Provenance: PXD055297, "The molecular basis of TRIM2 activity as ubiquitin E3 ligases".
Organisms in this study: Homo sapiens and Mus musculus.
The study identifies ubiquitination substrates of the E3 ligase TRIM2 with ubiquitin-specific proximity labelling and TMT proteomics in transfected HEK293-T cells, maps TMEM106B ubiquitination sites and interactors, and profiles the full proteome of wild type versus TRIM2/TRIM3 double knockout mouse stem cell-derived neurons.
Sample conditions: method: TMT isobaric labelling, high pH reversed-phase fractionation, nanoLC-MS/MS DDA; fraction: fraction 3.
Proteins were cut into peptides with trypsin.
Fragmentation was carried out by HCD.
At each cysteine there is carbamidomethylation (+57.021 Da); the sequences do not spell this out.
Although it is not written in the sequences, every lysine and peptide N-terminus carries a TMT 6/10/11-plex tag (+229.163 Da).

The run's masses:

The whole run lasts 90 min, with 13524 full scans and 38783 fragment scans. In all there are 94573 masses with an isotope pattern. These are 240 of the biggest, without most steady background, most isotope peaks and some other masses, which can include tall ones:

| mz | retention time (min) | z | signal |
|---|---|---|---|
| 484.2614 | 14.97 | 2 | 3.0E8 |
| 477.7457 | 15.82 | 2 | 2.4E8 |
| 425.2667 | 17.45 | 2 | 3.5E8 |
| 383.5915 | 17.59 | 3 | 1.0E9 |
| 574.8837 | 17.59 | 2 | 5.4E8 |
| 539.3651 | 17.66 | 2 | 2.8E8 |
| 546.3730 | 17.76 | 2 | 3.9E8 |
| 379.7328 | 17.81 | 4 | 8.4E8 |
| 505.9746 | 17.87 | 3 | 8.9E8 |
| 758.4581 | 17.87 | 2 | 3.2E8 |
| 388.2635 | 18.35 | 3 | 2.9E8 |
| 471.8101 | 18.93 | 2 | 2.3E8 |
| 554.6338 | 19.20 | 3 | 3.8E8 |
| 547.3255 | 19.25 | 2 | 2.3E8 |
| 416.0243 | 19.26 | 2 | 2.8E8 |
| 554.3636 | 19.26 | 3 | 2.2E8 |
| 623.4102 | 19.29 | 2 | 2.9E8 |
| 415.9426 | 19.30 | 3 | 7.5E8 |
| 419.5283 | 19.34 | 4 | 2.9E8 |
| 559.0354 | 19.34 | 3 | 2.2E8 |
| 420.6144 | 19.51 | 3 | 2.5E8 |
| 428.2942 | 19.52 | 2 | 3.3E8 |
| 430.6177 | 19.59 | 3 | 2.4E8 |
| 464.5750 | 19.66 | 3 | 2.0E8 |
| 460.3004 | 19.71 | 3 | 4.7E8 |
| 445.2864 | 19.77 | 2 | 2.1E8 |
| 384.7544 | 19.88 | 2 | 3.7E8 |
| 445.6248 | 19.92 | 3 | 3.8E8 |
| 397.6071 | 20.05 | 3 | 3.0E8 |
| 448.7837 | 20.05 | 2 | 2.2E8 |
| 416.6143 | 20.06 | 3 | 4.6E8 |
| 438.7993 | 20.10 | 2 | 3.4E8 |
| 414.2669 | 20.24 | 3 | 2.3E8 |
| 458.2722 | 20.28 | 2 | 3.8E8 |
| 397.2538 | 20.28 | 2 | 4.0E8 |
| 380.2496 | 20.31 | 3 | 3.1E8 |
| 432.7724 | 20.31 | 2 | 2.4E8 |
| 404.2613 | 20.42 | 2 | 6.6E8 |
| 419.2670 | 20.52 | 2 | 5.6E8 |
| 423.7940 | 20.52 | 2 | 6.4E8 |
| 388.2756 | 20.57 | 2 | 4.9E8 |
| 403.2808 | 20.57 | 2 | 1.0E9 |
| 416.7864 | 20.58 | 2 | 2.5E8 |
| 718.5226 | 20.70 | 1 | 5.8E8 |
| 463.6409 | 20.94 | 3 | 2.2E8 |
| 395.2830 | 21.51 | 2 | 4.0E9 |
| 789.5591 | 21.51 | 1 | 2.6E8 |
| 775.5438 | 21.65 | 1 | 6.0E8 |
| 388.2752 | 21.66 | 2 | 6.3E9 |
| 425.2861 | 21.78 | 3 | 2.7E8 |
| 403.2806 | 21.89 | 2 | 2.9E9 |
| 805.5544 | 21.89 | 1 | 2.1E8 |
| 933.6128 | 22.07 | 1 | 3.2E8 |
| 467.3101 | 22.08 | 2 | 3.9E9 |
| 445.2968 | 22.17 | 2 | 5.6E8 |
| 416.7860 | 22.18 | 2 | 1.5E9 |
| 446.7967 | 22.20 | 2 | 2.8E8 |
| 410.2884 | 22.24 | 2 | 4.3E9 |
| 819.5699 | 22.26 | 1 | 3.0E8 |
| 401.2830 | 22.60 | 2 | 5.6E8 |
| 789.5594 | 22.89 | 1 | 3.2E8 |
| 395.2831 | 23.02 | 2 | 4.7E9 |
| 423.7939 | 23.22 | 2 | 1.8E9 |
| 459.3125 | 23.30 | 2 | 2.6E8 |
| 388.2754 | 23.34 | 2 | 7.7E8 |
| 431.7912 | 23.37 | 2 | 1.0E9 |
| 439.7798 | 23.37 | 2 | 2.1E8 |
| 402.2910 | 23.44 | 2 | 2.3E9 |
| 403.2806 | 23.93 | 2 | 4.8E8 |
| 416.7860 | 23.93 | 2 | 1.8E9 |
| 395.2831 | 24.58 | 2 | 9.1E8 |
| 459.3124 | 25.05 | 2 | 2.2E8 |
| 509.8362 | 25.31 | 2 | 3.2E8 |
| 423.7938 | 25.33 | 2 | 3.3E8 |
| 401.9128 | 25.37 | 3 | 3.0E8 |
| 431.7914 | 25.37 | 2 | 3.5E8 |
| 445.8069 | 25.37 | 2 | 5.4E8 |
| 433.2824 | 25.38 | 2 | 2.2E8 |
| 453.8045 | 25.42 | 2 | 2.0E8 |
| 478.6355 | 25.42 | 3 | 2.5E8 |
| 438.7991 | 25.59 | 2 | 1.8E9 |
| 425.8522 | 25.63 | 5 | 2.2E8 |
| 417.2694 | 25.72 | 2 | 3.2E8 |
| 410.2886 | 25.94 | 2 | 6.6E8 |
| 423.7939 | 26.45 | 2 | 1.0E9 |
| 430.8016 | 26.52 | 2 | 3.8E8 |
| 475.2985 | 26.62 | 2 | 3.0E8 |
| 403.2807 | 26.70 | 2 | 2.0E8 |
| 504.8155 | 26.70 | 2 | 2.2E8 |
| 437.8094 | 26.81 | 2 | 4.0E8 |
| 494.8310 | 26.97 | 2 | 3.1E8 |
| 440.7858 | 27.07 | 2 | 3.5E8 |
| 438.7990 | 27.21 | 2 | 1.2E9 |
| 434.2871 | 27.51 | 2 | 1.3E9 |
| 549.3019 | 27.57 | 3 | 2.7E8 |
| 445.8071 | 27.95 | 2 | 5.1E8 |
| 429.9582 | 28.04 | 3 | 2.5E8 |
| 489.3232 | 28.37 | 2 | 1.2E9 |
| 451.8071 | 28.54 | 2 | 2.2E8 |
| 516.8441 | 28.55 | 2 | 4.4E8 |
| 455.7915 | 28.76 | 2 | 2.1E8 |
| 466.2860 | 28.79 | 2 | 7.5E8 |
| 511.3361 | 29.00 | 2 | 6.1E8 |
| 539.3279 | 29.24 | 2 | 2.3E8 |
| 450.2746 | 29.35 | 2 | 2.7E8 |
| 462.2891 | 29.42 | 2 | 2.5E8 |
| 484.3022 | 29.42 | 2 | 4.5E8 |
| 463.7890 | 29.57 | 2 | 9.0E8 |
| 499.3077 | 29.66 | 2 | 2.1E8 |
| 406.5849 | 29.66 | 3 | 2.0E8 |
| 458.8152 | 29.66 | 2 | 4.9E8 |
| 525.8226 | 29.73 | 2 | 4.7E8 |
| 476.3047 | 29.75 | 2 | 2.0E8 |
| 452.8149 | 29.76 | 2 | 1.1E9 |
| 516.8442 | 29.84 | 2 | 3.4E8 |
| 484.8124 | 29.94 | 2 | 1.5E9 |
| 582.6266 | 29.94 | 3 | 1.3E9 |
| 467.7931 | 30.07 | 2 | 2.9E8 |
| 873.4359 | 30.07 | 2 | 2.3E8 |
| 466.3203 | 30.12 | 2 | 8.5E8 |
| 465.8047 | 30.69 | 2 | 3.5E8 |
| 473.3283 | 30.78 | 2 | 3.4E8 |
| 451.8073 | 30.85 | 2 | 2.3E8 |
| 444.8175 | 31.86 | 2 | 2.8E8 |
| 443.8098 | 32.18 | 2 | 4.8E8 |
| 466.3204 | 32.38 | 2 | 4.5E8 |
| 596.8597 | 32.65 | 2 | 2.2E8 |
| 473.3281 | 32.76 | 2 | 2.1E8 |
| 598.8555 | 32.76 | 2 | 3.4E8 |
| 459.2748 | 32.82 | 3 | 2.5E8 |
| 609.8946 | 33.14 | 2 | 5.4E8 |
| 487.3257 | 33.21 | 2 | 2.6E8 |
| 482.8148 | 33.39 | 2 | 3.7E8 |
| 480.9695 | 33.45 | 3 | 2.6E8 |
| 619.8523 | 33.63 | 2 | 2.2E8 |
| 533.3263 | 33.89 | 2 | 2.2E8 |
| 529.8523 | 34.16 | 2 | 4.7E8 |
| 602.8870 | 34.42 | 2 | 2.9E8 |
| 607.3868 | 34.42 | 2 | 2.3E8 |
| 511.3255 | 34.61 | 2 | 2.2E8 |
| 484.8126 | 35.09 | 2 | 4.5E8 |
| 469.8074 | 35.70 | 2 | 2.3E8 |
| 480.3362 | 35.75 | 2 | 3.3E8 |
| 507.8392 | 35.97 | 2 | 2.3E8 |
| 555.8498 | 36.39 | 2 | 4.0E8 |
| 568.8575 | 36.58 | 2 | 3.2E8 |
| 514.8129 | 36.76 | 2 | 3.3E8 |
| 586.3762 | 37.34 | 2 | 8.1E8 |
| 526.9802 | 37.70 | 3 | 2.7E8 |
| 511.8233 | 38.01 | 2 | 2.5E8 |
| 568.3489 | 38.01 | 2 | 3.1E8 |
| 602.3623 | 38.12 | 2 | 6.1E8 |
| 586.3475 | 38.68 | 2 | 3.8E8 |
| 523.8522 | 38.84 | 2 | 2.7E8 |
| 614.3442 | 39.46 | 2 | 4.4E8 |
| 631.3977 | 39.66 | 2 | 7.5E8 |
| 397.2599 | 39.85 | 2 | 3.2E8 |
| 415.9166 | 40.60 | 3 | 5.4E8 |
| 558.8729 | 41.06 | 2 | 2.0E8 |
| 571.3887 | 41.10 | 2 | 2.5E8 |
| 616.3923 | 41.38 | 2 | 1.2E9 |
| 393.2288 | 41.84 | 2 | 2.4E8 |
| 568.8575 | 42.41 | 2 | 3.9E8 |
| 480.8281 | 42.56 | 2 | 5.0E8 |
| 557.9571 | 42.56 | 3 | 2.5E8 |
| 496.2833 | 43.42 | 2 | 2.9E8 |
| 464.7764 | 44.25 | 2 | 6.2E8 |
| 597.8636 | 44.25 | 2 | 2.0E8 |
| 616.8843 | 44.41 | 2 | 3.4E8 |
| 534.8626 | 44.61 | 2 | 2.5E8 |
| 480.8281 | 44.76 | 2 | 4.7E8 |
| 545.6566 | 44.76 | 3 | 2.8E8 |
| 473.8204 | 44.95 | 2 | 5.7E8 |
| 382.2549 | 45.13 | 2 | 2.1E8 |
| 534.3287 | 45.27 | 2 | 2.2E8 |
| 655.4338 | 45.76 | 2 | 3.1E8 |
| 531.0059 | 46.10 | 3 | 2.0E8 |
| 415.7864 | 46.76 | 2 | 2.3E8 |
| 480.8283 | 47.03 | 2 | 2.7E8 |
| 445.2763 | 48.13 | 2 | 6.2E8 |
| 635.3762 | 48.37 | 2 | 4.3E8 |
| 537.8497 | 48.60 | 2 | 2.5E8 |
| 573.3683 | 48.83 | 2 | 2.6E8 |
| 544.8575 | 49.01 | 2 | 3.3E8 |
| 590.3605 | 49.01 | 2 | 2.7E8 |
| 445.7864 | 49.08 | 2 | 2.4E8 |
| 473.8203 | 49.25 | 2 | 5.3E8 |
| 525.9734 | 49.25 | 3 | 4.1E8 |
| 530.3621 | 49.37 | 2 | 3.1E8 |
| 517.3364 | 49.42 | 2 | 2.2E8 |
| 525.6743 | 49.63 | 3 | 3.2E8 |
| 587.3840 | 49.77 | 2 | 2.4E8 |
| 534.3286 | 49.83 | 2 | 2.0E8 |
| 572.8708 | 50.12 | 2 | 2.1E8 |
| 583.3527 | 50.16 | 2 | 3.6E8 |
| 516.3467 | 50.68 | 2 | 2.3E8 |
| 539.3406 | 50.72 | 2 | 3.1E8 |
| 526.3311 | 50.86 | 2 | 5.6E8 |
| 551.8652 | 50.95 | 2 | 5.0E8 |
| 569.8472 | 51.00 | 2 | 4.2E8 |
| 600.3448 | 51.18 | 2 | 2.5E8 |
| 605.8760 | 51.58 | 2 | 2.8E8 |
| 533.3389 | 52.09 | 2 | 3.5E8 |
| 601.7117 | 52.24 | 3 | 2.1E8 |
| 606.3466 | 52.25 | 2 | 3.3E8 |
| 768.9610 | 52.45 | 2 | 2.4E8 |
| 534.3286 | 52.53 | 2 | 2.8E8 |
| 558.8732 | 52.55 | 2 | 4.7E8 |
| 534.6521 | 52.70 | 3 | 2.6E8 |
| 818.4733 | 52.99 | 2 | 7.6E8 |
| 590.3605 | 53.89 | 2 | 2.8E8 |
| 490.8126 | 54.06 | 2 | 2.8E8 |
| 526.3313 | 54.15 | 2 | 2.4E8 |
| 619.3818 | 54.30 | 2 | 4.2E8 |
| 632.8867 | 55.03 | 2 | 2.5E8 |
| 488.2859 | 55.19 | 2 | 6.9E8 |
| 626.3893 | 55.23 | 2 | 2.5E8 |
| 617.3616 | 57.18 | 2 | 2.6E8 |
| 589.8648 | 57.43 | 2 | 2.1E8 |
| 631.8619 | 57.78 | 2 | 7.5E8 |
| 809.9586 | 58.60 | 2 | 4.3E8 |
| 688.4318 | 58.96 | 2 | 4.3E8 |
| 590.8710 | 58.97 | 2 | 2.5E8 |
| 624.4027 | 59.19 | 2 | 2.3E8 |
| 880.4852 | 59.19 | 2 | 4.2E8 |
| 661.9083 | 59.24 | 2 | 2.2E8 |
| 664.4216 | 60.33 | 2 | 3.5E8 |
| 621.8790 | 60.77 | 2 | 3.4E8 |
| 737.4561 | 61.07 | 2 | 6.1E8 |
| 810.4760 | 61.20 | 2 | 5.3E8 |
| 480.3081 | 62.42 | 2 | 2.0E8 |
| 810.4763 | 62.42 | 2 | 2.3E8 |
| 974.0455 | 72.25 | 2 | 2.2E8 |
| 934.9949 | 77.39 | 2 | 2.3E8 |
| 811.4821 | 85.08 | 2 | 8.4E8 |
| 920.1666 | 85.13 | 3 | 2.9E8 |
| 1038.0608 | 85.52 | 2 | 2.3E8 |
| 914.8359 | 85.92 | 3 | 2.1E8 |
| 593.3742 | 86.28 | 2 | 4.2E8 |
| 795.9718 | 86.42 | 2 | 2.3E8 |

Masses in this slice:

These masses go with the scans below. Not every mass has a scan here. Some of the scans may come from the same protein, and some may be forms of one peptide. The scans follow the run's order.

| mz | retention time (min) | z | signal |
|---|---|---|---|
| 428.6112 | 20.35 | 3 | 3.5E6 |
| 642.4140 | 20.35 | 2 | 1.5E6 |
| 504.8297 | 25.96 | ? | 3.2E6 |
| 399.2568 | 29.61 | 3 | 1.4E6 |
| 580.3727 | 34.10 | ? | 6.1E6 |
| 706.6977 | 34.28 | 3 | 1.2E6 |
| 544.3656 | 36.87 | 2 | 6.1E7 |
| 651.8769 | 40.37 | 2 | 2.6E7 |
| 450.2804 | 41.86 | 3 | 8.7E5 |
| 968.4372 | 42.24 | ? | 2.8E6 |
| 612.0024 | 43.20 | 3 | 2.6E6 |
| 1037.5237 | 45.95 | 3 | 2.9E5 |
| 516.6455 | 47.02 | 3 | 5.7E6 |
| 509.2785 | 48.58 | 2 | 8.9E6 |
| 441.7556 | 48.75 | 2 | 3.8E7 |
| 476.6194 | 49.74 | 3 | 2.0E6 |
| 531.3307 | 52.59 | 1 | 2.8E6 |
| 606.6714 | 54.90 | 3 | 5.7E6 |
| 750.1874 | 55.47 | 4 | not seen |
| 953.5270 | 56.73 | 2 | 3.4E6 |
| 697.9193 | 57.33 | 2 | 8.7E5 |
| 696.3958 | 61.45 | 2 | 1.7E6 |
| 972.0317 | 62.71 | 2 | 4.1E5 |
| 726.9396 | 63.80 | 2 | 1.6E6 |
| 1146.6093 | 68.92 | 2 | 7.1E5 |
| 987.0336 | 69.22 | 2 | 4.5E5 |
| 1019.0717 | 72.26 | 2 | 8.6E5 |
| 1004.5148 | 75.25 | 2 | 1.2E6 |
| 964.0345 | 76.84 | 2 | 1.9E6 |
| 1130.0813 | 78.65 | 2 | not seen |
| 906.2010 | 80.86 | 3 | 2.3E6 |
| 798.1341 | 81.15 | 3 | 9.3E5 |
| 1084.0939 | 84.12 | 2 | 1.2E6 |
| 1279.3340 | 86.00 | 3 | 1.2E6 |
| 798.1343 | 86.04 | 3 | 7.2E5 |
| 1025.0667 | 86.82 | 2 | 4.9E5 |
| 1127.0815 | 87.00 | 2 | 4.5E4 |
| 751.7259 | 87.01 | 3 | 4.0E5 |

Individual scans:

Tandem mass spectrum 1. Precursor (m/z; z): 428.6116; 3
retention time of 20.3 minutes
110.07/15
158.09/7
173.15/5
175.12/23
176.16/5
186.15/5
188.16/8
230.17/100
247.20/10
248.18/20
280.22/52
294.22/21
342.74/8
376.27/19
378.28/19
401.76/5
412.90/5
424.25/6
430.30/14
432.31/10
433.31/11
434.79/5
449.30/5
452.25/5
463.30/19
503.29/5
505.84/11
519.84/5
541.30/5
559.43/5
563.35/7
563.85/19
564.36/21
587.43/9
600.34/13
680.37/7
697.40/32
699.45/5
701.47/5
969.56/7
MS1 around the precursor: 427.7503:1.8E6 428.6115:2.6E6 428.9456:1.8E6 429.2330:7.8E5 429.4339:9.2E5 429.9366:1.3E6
Assignments:
158.09 y1-NH3
175.12 y1
230.17 cleaved tag
294.22 b1++
342.74 b2++
434.79 b4++
452.25 internal PPSGI
463.30 b5++
503.29 y5
519.84 b6++
559.43 a1
587.43 b1
600.34 y6
680.37 y7-NH3
697.40 y7
Matches:
#1 KPPSGIAR 0.90

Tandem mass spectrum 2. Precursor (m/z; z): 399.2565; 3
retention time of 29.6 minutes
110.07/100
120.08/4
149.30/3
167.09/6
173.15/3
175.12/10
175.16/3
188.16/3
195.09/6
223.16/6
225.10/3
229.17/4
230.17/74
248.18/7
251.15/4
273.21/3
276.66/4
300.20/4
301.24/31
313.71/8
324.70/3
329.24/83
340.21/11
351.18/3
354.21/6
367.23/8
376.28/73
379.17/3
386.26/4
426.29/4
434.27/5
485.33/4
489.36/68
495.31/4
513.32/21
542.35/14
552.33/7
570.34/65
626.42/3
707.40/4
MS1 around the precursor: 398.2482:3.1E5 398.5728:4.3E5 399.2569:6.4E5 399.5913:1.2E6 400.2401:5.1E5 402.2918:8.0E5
Assignments:
110.07 Imm-H
167.09 internal GH-CO
195.09 internal GH
223.16 internal HL-CO
230.17 cleaved tag
251.15 internal HL
301.24 a1
313.71 y3++
329.24 b1
354.21 b5++
376.28 y1
379.17 internal PSGH
426.29 b2
434.27 y6++
485.33 a3
489.36 y2
495.31 b3-H2O
513.32 b3
542.35 a4
552.33 b4-H2O
570.34 b4
626.42 y3
707.40 b5
Matches:
#1 VPSGHLK 0.99

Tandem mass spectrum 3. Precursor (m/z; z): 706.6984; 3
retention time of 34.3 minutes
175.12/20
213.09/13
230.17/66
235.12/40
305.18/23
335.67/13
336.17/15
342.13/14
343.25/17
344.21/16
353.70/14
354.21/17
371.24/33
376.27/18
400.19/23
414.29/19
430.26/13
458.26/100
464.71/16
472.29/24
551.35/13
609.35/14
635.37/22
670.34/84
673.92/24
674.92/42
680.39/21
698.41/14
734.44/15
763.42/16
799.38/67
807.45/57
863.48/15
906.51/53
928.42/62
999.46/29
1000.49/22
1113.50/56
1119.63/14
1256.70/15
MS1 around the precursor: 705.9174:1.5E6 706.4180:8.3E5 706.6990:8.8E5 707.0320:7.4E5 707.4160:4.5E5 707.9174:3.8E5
Assignments:
175.12 y1
213.09 internal PD
230.17 cleaved tag
235.12 internal PH
305.18 y5++
336.17 internal TPH
342.13 internal PDE
344.21 b1
353.70 y6++
354.21 y3-NH3
371.24 y3
430.26 a2
458.26 b2
472.29 y4
609.35 y5
670.34 b4
799.38 b5
807.45 y7
906.51 y8
928.42 b6
999.46 b7
1113.50 b8
1119.63 y10
Matches:
#1 NNPDEEANVVTPHTPVR 0.99

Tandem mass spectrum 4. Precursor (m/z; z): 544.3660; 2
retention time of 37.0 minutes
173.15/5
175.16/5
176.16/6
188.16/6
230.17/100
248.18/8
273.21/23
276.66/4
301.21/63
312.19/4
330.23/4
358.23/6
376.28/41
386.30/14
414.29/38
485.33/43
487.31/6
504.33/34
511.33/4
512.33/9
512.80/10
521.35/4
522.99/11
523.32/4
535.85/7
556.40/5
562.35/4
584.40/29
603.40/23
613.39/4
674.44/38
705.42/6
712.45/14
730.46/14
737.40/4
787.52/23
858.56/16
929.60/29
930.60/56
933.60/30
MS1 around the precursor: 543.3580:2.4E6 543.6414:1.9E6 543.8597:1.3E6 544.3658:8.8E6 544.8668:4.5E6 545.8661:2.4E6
Assignments:
230.17 cleaved tag
273.21 a1
301.21 b1
330.23 y4++
358.23 b2
376.28 y1
535.85 prec-NH3++
613.39 b5
712.45 b6
787.52 y6
Matches:
#1 AGALAVK 0.70

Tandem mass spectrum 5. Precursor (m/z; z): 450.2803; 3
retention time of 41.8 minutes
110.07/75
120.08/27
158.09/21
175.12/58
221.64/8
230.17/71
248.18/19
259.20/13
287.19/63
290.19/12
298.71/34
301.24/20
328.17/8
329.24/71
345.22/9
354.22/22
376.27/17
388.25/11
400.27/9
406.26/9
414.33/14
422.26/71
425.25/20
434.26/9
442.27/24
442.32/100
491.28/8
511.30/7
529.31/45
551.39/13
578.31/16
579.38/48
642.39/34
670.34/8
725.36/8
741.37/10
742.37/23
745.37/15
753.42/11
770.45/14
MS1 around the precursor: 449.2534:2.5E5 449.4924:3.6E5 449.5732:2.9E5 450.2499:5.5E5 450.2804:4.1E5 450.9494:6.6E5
Assignments:
110.07 Imm-H
158.09 y1-NH3
175.12 y1
221.64 y4++
230.17 cleaved tag
290.19 b3++
301.24 a1
329.24 b1
345.22 y3
354.22 b4++
414.33 a2
425.25 y4-NH3
442.27 y4
442.32 b2
511.30 y5-H2O
529.31 y5
551.39 a3
579.38 b3
642.39 y6
753.42 y7-NH3
770.45 y7
Matches:
#1 VIHQLSPGLR 0.99

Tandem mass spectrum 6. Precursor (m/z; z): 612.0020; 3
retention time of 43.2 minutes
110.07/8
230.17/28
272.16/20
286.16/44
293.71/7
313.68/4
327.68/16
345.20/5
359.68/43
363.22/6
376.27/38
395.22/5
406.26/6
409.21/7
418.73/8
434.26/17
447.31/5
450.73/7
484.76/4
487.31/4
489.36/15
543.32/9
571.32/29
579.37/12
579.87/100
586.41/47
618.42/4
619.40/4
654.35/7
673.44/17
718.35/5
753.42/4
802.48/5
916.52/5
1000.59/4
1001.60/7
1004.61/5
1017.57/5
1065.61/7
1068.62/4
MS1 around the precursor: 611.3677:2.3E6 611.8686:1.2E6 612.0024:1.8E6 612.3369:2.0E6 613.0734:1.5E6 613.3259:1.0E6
Assignments:
110.07 Imm-H
230.17 cleaved tag
286.16 b3++
293.71 y3++
359.68 b4++
376.27 y1
406.26 a2
409.21 b5++
434.26 b2
450.73 b6-H2O++
489.36 y2
543.32 a3
571.32 b3
586.41 y3
654.35 b4-CH4SO
673.44 y4
718.35 b4
753.42 b5-CH4SO
802.48 y5
916.52 y6
1017.57 y7
Matches:
#1 GFHM[Oxidation]VTNESPLK 0.99

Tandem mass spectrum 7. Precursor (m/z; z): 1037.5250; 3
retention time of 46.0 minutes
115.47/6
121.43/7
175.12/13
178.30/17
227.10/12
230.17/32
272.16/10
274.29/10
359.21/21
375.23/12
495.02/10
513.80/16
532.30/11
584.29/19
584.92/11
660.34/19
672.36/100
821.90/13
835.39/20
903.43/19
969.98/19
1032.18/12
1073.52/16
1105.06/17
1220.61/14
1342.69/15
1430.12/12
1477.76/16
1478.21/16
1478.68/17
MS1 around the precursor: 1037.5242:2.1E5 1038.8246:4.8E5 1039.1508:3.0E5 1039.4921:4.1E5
Assignments:
175.12 y1
227.10 internal PE
230.17 cleaved tag
359.21 b1
375.23 y3
584.29 y5-NH3
660.34 b4
672.36 y6
835.39 b13++
903.43 b6
969.98 b16++
1073.52 y10
1342.69 y13
Matches:
#1 ETAEQDRPSPNNTVGLVGQTDAPEVTR 0.90

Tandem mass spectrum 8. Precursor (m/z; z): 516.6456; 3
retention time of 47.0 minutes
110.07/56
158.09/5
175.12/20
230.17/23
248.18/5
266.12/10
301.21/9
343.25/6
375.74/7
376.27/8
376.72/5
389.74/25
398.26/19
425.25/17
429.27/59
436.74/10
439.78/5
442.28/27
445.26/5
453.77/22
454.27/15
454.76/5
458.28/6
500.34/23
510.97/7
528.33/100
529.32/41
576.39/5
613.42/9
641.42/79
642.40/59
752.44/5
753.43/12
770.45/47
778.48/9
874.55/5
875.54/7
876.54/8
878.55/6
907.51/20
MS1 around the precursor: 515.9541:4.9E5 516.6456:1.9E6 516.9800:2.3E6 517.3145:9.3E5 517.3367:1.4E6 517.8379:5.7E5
Compared with scan 5, this peptide measures about 199.10 Da heavier. Shared peaks include scan 5's y1, y4, y6 and y7. Shifted by that mass, divided by the ion's charge: that scan's b1 to 528.33 (b3 here), b2 to 641.42 (b4 here), b3 to 778.48 (b5 here), b3++ to 389.74 (b5++ here), b4++ to 453.77 (b6++ here).
Assignments:
110.07 Imm-H
158.09 y1-NH3
175.12 y1
230.17 cleaved tag
266.12 internal HQ
301.21 b1
376.72 y7-H2O++
389.74 b5++
425.25 y4-NH3
429.27 b2
442.28 y4
445.26 b6-NH3++
453.77 b6++
500.34 a3
510.97 prec-NH3+++
528.33 b3
613.42 a4
641.42 b4
642.40 y6
752.44 y7-H2O
753.43 y7-NH3
770.45 y7
778.48 b5
907.51 y8
Matches:
#1 AQVIHQLSPGLR 0.99

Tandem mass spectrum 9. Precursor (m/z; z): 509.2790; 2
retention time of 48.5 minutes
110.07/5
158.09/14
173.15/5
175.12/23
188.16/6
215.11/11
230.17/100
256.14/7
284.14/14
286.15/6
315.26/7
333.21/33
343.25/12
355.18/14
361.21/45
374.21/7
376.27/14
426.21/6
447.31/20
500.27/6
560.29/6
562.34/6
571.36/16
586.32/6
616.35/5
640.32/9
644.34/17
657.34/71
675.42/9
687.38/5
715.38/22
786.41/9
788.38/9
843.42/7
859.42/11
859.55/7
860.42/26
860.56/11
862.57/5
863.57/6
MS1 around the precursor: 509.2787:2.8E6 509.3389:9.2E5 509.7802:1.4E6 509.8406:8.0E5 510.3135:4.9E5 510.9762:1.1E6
Assignments:
158.09 y1-NH3
175.12 y1
215.11 y2-NH3
230.17 cleaved tag
256.14 internal PW-CO
284.14 internal PW
286.15 y3-NH3
333.21 a1
355.18 internal PWA
361.21 b1
374.21 y4
426.21 internal PWAA
500.27 prec-H2O++
560.29 y5
616.35 a3
640.32 y6-NH3
644.34 b3
657.34 y6
687.38 a4
715.38 b4
786.41 b5
Matches:
#1 MPWAAGR 0.99

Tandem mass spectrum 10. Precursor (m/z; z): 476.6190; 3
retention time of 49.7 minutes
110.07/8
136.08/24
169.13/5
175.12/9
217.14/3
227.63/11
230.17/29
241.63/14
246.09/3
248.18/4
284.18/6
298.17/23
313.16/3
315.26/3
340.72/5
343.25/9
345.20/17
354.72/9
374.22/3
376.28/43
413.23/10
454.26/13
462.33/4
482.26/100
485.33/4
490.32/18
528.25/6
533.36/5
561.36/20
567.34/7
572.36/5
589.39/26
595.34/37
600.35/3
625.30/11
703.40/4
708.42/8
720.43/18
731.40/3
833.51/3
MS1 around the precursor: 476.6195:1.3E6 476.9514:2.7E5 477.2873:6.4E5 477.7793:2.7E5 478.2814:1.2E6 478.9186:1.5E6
Assignments:
110.07 Imm-H
230.17 cleaved tag
241.63 b2++
246.09 internal MN
298.17 b3++
345.20 b1
354.72 b4++
376.28 y1
454.26 a2
482.26 b2
567.34 a3
572.36 y3-NH3
589.39 y3
595.34 b3
703.40 y4-NH3
708.42 b4
720.43 y4
833.51 y5
Matches:
#1 DHLLMNVK 0.99

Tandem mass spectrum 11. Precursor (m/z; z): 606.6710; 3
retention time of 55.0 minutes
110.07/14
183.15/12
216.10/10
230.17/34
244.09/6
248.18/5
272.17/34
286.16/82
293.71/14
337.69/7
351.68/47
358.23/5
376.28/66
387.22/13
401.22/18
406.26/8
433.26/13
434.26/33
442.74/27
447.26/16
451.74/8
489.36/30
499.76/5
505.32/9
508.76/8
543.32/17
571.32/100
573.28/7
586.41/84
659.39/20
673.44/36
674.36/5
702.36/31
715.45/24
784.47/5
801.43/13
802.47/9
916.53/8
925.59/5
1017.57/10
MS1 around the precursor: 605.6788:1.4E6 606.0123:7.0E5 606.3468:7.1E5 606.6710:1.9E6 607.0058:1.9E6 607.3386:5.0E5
Against scan 6, the neutral mass is about 15.99 Da lighter. The peaks in common include scan 6's b3++, y1, y2, y3, y3++, y4, y6 and y7. Moved by the same mass, divided by the ion's charge: that scan's b4 to 702.36, b4++ to 351.68, b5++ to 401.22.
Assignments:
110.07 Imm-H
216.10 internal TN
230.17 cleaved tag
244.09 internal NE
286.16 b3++
293.71 y3++
351.68 b4++
376.28 y1
401.22 b5++
406.26 a2
434.26 b2
442.74 b6-H2O++
451.74 b6++
489.36 y2
499.76 b7-H2O++
508.76 b7++
543.32 a3
571.32 b3
573.28 b8++
586.41 y3
673.44 y4
674.36 a4
702.36 b4
784.47 y5-H2O
801.43 b5
916.53 y6
1017.57 y7
Matches:
#1 GFHMVTNESPLK 0.99

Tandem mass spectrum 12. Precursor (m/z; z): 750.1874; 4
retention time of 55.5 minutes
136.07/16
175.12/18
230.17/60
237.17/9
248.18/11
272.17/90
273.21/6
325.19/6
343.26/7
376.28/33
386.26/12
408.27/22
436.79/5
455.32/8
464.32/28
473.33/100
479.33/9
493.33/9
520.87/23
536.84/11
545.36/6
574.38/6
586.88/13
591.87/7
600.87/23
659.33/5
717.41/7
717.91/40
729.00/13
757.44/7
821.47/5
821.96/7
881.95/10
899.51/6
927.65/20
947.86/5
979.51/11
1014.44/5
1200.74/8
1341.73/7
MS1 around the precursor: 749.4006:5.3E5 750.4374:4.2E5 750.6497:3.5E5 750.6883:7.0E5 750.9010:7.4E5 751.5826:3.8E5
Assignments: no assignments
Matches: unassigned

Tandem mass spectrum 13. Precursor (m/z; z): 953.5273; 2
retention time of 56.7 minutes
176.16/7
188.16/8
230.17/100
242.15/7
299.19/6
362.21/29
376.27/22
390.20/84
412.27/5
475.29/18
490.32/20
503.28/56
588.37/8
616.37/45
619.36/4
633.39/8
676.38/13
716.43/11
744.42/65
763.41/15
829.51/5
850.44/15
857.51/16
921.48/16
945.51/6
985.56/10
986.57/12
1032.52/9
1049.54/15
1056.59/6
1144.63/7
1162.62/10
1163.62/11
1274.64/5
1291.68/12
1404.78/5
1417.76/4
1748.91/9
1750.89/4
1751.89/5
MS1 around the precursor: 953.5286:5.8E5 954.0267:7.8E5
Assignments:
230.17 cleaved tag
242.15 internal LQ
362.21 a1
376.27 y1
390.20 b1
475.29 a2
490.32 y2
503.28 b2
588.37 a3
616.37 b3
619.36 y3
676.38 y4
716.43 a4
744.42 b4
763.41 y5
829.51 a5
850.44 y6
857.51 b5
921.48 y7
985.56 b6
986.57 b6 iso1
1032.52 y8-NH3
1049.54 y8
1162.62 y9
1163.62 y9 iso1
Matches:
#1 CLLQIQASSGENK 0.99

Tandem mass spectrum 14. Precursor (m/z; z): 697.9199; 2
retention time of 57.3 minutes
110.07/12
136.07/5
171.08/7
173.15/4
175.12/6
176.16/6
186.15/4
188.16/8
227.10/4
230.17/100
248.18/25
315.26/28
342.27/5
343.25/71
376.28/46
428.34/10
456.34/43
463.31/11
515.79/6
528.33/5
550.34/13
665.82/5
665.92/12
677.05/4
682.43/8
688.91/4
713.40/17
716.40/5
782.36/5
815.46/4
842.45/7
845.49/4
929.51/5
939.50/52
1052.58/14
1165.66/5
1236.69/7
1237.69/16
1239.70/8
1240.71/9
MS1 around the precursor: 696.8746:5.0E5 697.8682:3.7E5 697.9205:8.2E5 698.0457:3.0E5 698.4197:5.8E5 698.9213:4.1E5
Assignments:
136.07 Imm-Y
227.10 internal PE
230.17 cleaved tag
315.26 a1
343.25 b1
376.28 y1
428.34 a2
456.34 b2
463.31 y2
550.34 y3
682.43 b4
688.91 prec-H2O++
713.40 y4
842.45 y5
845.49 b5
939.50 y6
1052.58 y7
Matches:
#1 LLPEYSSK 0.99

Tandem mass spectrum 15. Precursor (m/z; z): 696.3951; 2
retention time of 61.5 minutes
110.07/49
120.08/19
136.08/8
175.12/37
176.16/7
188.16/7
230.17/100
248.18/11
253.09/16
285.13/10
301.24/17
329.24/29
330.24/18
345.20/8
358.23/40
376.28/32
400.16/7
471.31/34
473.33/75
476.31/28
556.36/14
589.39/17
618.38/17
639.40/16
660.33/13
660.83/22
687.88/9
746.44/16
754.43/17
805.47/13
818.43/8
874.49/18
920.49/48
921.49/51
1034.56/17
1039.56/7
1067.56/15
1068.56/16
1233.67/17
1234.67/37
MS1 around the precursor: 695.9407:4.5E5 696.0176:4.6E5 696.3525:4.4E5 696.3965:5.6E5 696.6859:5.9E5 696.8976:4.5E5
Assignments:
120.08 Imm-F
175.12 y1
230.17 cleaved tag
330.24 a1
358.23 b1
471.31 b2
618.38 b3
687.88 prec-NH3++
746.44 b4
874.49 b5
1034.56 y8
Matches:
#1 QIFQQLTER 0.99
Likely co-fragmented peptide: VFITDDFHDM[Oxidation]M[Oxidation]PK (3+), giving y1 376.28, y2 473.33, b2 476.31, b3 589.39, b5 805.47, b6 920.49, b7 1067.56

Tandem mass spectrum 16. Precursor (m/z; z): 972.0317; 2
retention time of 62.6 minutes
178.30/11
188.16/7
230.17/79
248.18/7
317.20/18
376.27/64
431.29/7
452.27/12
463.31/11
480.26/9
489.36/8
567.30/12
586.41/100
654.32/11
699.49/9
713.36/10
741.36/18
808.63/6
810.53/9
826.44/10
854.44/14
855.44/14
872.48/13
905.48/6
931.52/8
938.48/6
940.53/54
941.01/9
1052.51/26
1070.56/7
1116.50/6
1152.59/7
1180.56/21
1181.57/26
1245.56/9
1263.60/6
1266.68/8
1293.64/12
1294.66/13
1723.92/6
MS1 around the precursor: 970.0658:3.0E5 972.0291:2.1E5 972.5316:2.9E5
Assignments:
230.17 cleaved tag
317.20 b1
376.27 y1
452.27 a2
480.26 b2
489.36 y2
567.30 b3
586.41 y3
654.32 b4
699.49 y4
713.36 a5
741.36 b5
810.53 y5-NH3
826.44 a6
854.44 b6
855.44 b6 iso1
1052.51 b8-CH4SO
1116.50 b8
1180.56 b9-CH4SO
1181.57 b9-CH4SO iso1
1293.64 b10-CH4SO
Matches:
#1 SYSSSLM[Oxidation]DQIPIK 0.99

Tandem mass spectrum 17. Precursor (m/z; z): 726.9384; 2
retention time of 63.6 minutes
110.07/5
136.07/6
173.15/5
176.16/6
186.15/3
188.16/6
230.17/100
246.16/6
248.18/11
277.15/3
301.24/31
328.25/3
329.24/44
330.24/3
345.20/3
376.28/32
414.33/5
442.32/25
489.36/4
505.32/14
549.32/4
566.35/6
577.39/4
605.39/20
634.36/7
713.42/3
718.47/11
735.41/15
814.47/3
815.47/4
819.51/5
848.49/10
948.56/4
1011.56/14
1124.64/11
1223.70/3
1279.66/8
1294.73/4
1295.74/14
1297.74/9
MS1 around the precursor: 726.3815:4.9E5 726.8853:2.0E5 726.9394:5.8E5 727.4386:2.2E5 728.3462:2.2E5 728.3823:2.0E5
Assignments:
136.07 Imm-Y
230.17 cleaved tag
277.15 internal IY
301.24 a1
329.24 b1
376.28 y1
414.33 a2
442.32 b2
505.32 y2
577.39 a3
605.39 b3
634.36 y3
718.47 b4
735.41 y4
819.51 b5
848.49 y5
948.56 b6
1011.56 y6
1124.64 y7
Matches:
#1 VIYLTEEK 0.99

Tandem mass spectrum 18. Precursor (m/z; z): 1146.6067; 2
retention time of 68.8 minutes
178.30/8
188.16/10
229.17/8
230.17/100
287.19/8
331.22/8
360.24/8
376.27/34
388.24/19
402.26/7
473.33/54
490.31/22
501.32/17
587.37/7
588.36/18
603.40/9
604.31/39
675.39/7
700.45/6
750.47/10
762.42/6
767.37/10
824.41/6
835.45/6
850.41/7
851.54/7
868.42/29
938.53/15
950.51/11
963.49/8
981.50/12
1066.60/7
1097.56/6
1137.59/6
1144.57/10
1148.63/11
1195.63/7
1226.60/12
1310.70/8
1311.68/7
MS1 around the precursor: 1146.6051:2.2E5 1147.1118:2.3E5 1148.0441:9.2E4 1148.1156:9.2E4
Assignments:
230.17 cleaved tag
287.19 b1
360.24 a2
376.27 y1
388.24 b2
473.33 a3
490.31 y2
501.32 b3
588.36 b4
603.40 y3
675.39 b5
750.47 y4
762.42 b6
938.53 y6
950.51 b8
1066.60 y7
1097.56 b9
1137.59 prec-H2O++
1195.63 y8
1226.60 b10
Matches:
#1 GTLSSSTSFEQSTFLNK 0.99

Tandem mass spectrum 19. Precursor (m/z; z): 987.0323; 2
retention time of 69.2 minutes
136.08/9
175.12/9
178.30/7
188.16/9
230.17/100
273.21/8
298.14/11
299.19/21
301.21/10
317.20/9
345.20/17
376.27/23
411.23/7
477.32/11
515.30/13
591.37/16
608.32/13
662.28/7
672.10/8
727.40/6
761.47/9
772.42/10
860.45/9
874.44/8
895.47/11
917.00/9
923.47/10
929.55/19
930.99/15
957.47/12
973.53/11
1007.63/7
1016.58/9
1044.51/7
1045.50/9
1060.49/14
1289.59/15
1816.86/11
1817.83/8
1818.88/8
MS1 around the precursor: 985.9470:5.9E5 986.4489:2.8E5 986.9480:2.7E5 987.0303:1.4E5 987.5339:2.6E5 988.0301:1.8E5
Assignments: no assignments
Matches: none found

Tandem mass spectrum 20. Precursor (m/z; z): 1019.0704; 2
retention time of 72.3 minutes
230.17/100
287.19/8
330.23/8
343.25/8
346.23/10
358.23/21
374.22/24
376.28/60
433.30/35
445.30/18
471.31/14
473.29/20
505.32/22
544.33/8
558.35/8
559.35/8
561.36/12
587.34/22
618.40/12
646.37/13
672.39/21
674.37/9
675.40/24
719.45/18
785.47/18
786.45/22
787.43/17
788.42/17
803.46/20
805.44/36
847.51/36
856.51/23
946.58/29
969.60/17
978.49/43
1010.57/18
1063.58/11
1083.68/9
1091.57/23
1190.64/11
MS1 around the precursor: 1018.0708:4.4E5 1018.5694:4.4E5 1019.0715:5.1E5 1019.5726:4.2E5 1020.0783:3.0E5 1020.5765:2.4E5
Assignments:
230.17 cleaved tag
287.19 b1
346.23 a2
374.22 b2
376.28 y1
445.30 a3
473.29 b3
505.32 y2
587.34 b4
618.40 y3
646.37 a5
674.37 b5
719.45 y4
788.42 b6
847.51 y6
946.58 y7
978.49 b7
1010.57 prec-NH3++
1063.58 a8
1091.57 b8
1190.64 b9
Matches:
#1 GSVNSNW[Trp->Kynurenin]IVGATLEK 0.90

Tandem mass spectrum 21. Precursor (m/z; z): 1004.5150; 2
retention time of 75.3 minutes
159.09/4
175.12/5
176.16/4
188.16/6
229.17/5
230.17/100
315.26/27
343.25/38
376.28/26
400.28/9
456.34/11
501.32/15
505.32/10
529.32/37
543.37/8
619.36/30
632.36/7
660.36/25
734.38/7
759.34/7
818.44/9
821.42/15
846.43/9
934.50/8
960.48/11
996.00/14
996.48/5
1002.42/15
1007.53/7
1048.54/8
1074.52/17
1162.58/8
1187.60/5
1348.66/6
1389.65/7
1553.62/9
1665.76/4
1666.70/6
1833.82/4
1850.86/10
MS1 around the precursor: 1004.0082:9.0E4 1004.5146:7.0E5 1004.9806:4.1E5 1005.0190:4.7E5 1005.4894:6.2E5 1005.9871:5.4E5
Assignments:
159.09 Imm-W
230.17 cleaved tag
315.26 a1
343.25 b1
376.28 y1
400.28 b2
501.32 a3
505.32 y2
529.32 b3
619.36 y3
632.36 a4
660.36 b4
734.38 y4
818.44 a5
821.42 y5
846.43 b5
934.50 y6
960.48 b6
996.00 prec-NH3++
1048.54 y7
1074.52 b7
1162.58 y8
1187.60 b8
1348.66 y9
1389.65 b10
1665.76 y12
Matches:
#1 LGEMWNNLSDNEK 0.99
Likely co-fragmented peptide: LISWYDNEYGYSNR (2+), giving y1 175.12, b2 456.34, b3 543.37, y6 759.34, y8 1002.42, b6 1007.53, y12 1553.62, y13 1666.70

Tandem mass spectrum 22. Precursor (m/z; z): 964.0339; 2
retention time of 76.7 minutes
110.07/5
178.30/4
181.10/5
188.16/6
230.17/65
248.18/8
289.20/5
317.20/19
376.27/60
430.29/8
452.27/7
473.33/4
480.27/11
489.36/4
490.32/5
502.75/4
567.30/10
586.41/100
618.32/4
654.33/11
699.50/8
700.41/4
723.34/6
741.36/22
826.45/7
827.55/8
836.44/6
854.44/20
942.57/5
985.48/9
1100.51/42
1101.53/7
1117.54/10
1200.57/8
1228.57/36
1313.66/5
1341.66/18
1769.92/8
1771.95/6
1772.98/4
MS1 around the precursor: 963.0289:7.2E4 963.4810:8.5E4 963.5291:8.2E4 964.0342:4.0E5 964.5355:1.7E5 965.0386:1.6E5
Compared with scan 16, this peptide measures about 16.00 Da lighter. The peaks in common include scan 16's b3, b4, b5, b6, y1, y2, y3 and y4. Shifted by that mass: scan 16's b8 to 1100.51.
Assignments:
230.17 cleaved tag
289.20 a1
317.20 b1
376.27 y1
452.27 a2
480.27 b2
489.36 y2
567.30 b3
586.41 y3
654.33 b4
699.50 y4
723.34 b5-H2O
741.36 b5
826.45 a6
827.55 y5
836.44 b6-H2O
854.44 b6
942.57 y6
985.48 b7
1100.51 b8
1200.57 a9
1228.57 b9
1313.66 a10
1341.66 b10
Matches:
#1 SYSSSLMDQIPIK 0.99

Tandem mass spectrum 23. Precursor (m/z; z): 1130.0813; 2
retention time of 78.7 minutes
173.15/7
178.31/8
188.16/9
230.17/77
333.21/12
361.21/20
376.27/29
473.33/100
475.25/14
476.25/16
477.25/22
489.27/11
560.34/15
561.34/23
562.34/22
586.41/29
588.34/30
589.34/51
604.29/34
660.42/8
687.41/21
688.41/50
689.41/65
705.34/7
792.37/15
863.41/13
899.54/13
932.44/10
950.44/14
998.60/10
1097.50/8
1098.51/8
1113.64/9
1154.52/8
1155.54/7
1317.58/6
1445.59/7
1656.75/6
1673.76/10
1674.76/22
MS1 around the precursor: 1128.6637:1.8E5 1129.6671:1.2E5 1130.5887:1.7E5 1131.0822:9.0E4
Assignments:
230.17 cleaved tag
333.21 a1
361.21 b1
376.27 y1
473.33 y2
489.27 b2
586.41 y3
604.29 b3
705.34 b4
792.37 b5
863.41 b6
932.44 b7-H2O
950.44 b7
1097.50 b8
1098.51 b8 iso1
1154.52 b9
1317.58 b10
1656.75 b13-NH3
1673.76 b13
Matches:
#1 MQDTSASFGYQLDLPK 0.90

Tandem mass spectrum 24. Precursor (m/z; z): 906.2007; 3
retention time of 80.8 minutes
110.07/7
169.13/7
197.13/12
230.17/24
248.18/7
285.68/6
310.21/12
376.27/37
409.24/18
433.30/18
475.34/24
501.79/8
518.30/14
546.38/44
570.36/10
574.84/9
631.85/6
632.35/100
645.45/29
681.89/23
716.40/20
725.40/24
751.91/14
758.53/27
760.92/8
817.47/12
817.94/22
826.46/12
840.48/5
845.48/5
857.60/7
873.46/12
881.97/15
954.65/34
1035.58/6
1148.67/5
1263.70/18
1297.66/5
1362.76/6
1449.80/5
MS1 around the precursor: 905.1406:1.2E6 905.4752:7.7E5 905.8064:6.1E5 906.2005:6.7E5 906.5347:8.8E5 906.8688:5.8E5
Assignments:
169.13 internal PV-CO
197.13 internal PV
230.17 cleaved tag
310.21 internal PVL
376.27 y1
409.24 b3++
475.34 y2
518.30 b5++
546.38 y3
574.84 b6++
632.35 b7++
645.45 y4
681.89 b8++
716.40 b9-H2O++
725.40 b9++
751.91 b10-H2O++
758.53 y5
760.92 b10++
817.94 b11++
857.60 y6
873.46 b12-NH3++
881.97 b12++
954.65 y7
1035.58 b5
1148.67 b6
1263.70 b7
1362.76 b8
1449.80 b9
Matches:
#1 DKDFALDVSANQPVLVAVK 0.99

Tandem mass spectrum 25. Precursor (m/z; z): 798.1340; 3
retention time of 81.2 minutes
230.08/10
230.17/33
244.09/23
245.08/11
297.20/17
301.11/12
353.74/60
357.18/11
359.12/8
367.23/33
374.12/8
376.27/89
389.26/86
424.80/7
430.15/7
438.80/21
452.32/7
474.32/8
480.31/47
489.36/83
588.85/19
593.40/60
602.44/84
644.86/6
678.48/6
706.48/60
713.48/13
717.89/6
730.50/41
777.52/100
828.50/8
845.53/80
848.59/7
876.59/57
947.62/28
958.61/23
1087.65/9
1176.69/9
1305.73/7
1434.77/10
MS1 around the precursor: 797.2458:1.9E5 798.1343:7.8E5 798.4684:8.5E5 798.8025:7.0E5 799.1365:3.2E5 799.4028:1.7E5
Assignments:
230.08 internal ND
230.17 cleaved tag
244.09 internal N[Deamidated]Q
245.08 internal DE
297.20 b3++
301.11 internal AND
353.74 b4++
357.18 internal LN[Deamidated]Q
359.12 internal NDE
367.23 b1
374.12 internal DEE
376.27 y1
389.26 b5++
430.15 internal ANDE
438.80 b6++
452.32 a2
474.32 b7++
480.31 b2
489.36 y2
588.85 b9++
593.40 b3
602.44 y3
644.86 b10-NH3++
678.48 a4
706.48 b4
713.48 y4-NH3
717.89 b11++
730.50 y4
777.52 b5
828.50 y5-NH3
845.53 y5
848.59 a6
876.59 b6
947.62 b7
958.61 y6
1087.65 y7
1176.69 b9
1305.73 b10
1434.77 b11
Matches:
#1 HILLAVANDEELN[Deamidated]QLLK 0.98

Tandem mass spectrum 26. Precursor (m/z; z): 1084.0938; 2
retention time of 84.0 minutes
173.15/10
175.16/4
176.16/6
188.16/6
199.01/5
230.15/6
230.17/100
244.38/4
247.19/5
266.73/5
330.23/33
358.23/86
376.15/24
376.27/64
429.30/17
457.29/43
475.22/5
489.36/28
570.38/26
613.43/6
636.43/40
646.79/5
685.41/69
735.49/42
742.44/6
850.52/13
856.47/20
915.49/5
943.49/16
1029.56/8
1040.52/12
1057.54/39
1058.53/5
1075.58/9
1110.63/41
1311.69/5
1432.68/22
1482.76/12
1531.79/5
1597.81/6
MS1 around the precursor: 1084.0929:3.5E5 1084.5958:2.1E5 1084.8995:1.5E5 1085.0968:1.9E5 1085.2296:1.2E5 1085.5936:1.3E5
Assignments:
230.17 cleaved tag
330.23 a1
358.23 b1
376.15 internal PYD
376.27 y1
429.30 a2
457.29 b2
489.36 y2
570.38 b3
636.43 y3
685.41 b4
735.49 y4
850.52 y5
856.47 b6
943.49 b7
1040.52 b8-NH3
1057.54 b8
1075.58 prec-NH3++
1110.63 y7
1432.68 b11
1482.76 y11
1597.81 y12
Matches:
#1 QVLDGNSNPYDVFLK 0.99

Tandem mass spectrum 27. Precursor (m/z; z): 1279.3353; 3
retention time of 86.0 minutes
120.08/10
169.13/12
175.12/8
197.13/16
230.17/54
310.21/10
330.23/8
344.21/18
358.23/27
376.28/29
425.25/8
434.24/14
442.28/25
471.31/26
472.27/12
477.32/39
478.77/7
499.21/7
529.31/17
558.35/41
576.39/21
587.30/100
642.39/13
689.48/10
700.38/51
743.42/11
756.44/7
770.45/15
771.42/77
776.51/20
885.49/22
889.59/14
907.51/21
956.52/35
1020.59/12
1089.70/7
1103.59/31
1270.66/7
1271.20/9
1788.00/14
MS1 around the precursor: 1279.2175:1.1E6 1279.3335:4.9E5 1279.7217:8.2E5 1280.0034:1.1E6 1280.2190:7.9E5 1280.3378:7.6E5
Against scan 8, this peptide measures about 2288.07 Da heavier. Shared peaks include that scan's y1, y4, y6, y7 and y8.
Assignments:
120.08 Imm-F
175.12 y1
230.17 cleaved tag
310.21 internal PVL
330.23 a1
358.23 b1
425.25 y4-NH3
442.28 y4
471.31 b2
529.31 y5
558.35 b3
642.39 y6
756.44 b5
770.45 y7
885.49 b6
907.51 y8
956.52 b7
1020.59 y9
1103.59 b8
Matches:
#1 QLSPTEAFPVLVGDM[Oxidation]DNSGSLNAQVIHQLSPGLR 0.90

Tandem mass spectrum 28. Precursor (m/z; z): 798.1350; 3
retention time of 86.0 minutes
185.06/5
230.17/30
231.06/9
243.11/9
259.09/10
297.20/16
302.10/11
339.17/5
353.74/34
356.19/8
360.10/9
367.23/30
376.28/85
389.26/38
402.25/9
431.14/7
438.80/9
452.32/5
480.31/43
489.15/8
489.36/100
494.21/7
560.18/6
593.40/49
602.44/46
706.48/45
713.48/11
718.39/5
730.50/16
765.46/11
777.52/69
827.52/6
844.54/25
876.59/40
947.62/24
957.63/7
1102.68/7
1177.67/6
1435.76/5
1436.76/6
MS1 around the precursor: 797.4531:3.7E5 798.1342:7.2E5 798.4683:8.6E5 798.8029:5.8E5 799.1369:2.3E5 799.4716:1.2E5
Same precursor as scan 25, but 5 min later. A modification may sit on another residue here, which would move the fragments between the two sites. Recurring here: scan 25's b5++, b6, b6++, b7, y1, y2, y3 and y4.
Assignments:
230.17 cleaved tag
231.06 internal N[Deamidated]D
243.11 internal NQ
259.09 internal EE
297.20 b3++
302.10 internal AN[Deamidated]D
353.74 b4++
356.19 internal LNQ
360.10 internal N[Deamidated]DE
367.23 b1
376.28 y1
389.26 b5++
431.14 internal AN[Deamidated]DE
438.80 b6++
452.32 a2
480.31 b2
489.15 internal N[Deamidated]DEE
489.36 y2
593.40 b3
602.44 y3
706.48 b4
713.48 y4-NH3
718.39 b11++
730.50 y4
777.52 b5
827.52 y5-NH3
844.54 y5
876.59 b6
947.62 b7
957.63 y6
1177.67 b9
1435.76 b11
1436.76 b11 iso1
Matches:
#1 HILLAVAN[Deamidated]DEELNQLLK 0.95

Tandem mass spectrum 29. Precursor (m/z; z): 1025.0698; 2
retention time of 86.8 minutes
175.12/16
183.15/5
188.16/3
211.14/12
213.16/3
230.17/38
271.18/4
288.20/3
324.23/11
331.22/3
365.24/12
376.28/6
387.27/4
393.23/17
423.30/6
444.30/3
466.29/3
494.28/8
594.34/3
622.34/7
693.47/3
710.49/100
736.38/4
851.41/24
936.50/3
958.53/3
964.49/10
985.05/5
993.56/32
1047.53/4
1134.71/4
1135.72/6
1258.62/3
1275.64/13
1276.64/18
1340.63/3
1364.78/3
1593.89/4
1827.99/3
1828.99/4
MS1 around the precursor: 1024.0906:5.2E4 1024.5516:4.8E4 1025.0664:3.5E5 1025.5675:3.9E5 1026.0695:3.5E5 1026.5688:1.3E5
Assignments:
175.12 y1
183.15 internal PL-CO
211.14 internal PL
213.16 internal IV
230.17 cleaved tag
271.18 y2-NH3
288.20 y2
324.23 internal PLI
365.24 a1
387.27 y3
393.23 b1
423.30 internal PLIV
466.29 a2
494.28 b2
594.34 a3
622.34 b3
693.47 y6-NH3
710.49 y6
736.38 b4
851.41 b5
964.49 b6
1047.53 b7-CH4SO
1275.64 b9-CH4SO
1276.64 b9-CH4SO iso1
Matches:
#1 YTQNDLM[Oxidation]IDPLIVLR 0.99

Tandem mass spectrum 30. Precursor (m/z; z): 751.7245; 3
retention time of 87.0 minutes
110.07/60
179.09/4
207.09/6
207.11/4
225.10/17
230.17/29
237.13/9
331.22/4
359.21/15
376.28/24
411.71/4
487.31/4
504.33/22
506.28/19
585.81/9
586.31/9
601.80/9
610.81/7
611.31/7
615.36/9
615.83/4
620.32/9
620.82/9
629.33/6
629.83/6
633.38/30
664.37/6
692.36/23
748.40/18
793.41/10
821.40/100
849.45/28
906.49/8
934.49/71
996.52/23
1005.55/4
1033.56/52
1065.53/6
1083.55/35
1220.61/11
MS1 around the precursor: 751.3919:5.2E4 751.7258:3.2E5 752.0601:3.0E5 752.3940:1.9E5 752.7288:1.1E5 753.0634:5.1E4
Assignments:
110.07 Imm-H
207.09 internal HS-H2O
225.10 internal HS
230.17 cleaved tag
237.13 internal VH
331.22 a1
359.21 b1
376.28 y1
487.31 y2-NH3
504.33 y2
506.28 b2
585.81 b7++
586.31 b7++ iso1
601.80 y8-H2O++
610.81 y8++
611.31 y8++ iso1
615.36 y3-H2O
620.32 b8-H2O++
620.82 b8-H2O++ iso1
629.33 b8++
629.83 b8++ iso1
633.38 y3
664.37 a3
692.36 b3
748.40 y4
793.41 a4
821.40 b4
849.45 y5
906.49 a5
934.49 b5
996.52 y6
1033.56 b6
1083.55 y7
1220.61 y8
Matches:
#1 EFWEIVHSFTDEQK 0.99

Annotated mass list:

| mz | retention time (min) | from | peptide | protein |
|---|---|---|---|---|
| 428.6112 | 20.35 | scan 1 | KPPSGIAR | - |
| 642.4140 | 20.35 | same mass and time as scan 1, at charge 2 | KPPSGIAR | - |
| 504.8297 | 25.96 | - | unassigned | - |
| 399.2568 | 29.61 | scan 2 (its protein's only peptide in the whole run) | VPSGHLK | Acvr1b (rests on one peptide) |
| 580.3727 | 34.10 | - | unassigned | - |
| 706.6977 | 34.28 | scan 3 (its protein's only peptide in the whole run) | NNPDEEANVVTPHTPVR | Rb1 (rests on one peptide) |
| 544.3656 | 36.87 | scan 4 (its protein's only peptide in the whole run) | AGALAVK (uncertain) | Tiam1, if the peptide is right (rests on one peptide) |
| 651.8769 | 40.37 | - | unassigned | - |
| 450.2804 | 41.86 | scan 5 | VIHQLSPGLR | Tomm40 |
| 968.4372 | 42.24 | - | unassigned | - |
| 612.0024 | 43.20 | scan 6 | GFHM[Oxidation]VTNESPLK | Ube3a |
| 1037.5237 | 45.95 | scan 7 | ETAEQDRPSPNNTVGLVGQTDAPEVTR | Ints2 |
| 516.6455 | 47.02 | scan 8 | AQVIHQLSPGLR | Tomm40 |
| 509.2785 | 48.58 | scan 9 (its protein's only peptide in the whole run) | MPWAAGR | Sigmar1 (rests on one peptide) |
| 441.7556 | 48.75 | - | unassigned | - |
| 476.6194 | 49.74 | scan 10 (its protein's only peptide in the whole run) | DHLLMNVK | Rere (rests on one peptide) |
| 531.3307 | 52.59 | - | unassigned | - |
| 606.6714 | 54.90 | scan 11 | GFHMVTNESPLK | Ube3a |
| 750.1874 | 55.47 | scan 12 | unassigned | - |
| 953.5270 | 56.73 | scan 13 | CLLQIQASSGENK | Slc25a20 |
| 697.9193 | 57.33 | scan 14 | LLPEYSSK | Ube3a |
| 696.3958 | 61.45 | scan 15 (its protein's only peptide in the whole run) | QIFQQLTER | Tecpr1 (rests on one peptide) |
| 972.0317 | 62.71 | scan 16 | SYSSSLM[Oxidation]DQIPIK | Ints2 |
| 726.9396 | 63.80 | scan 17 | VIYLTEEK | Ube3a |
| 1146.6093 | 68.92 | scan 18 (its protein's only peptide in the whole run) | GTLSSSTSFEQSTFLNK | Lrif1 (rests on one peptide) |
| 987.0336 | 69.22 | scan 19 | unassigned | - |
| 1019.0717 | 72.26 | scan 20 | GSVNSNW[Trp->Kynurenin]IVGATLEK | Tomm40 |
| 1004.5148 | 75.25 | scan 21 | LGEMWNNLSDNEK | Hmgb3 |
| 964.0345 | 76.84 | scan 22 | SYSSSLMDQIPIK | Ints2 |
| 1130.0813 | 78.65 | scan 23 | MQDTSASFGYQLDLPK | Tomm40 |
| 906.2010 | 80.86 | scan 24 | DKDFALDVSANQPVLVAVK | Ddr2 |
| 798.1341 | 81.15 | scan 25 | HILLAVANDEELN[Deamidated]QLLK | Macroh2a2 (or a close relative) |
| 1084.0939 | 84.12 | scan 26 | QVLDGNSNPYDVFLK | Ddr2 |
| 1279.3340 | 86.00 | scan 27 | QLSPTEAFPVLVGDM[Oxidation]DNSGSLNAQVIHQLSPGLR | Tomm40 |
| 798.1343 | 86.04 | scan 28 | HILLAVAN[Deamidated]DEELNQLLK | Macroh2a2 (or a close relative) |
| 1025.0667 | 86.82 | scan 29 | YTQNDLM[Oxidation]IDPLIVLR | Ints2 |
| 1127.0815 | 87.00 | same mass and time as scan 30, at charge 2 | EFWEIVHSFTDEQK | Ube3a |
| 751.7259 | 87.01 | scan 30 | EFWEIVHSFTDEQK | Ube3a |

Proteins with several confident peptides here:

- Scans 5, 8, 20, 23 and 27: 5 peptides of Mitochondrial import receptor subunit TOM40 homolog (Tomm40, Q9QYA2). These scans cover residues 140-173, 294-309 and 316-330 of its 361 residues.
- Scans 6, 11, 14, 17 and 30: 4 peptides of Ubiquitin-protein ligase E3A (Ube3a, O08759). These scans cover residues 120-127, 731-742, 784-797 and 843-850 of its 870 residues.
- Scans 7, 16, 22 and 29: 3 peptides of Integrator complex subunit 2 (Ints2, Q80UK8). These scans cover residues 671-683, 841-855 and 891-917 of its 1198 residues.
- Scans 24 and 26: 2 peptides of Discoidin domain-containing receptor 2 (Ddr2, Q62371). These scans cover residues 139-153 and 590-608 of its 854 residues.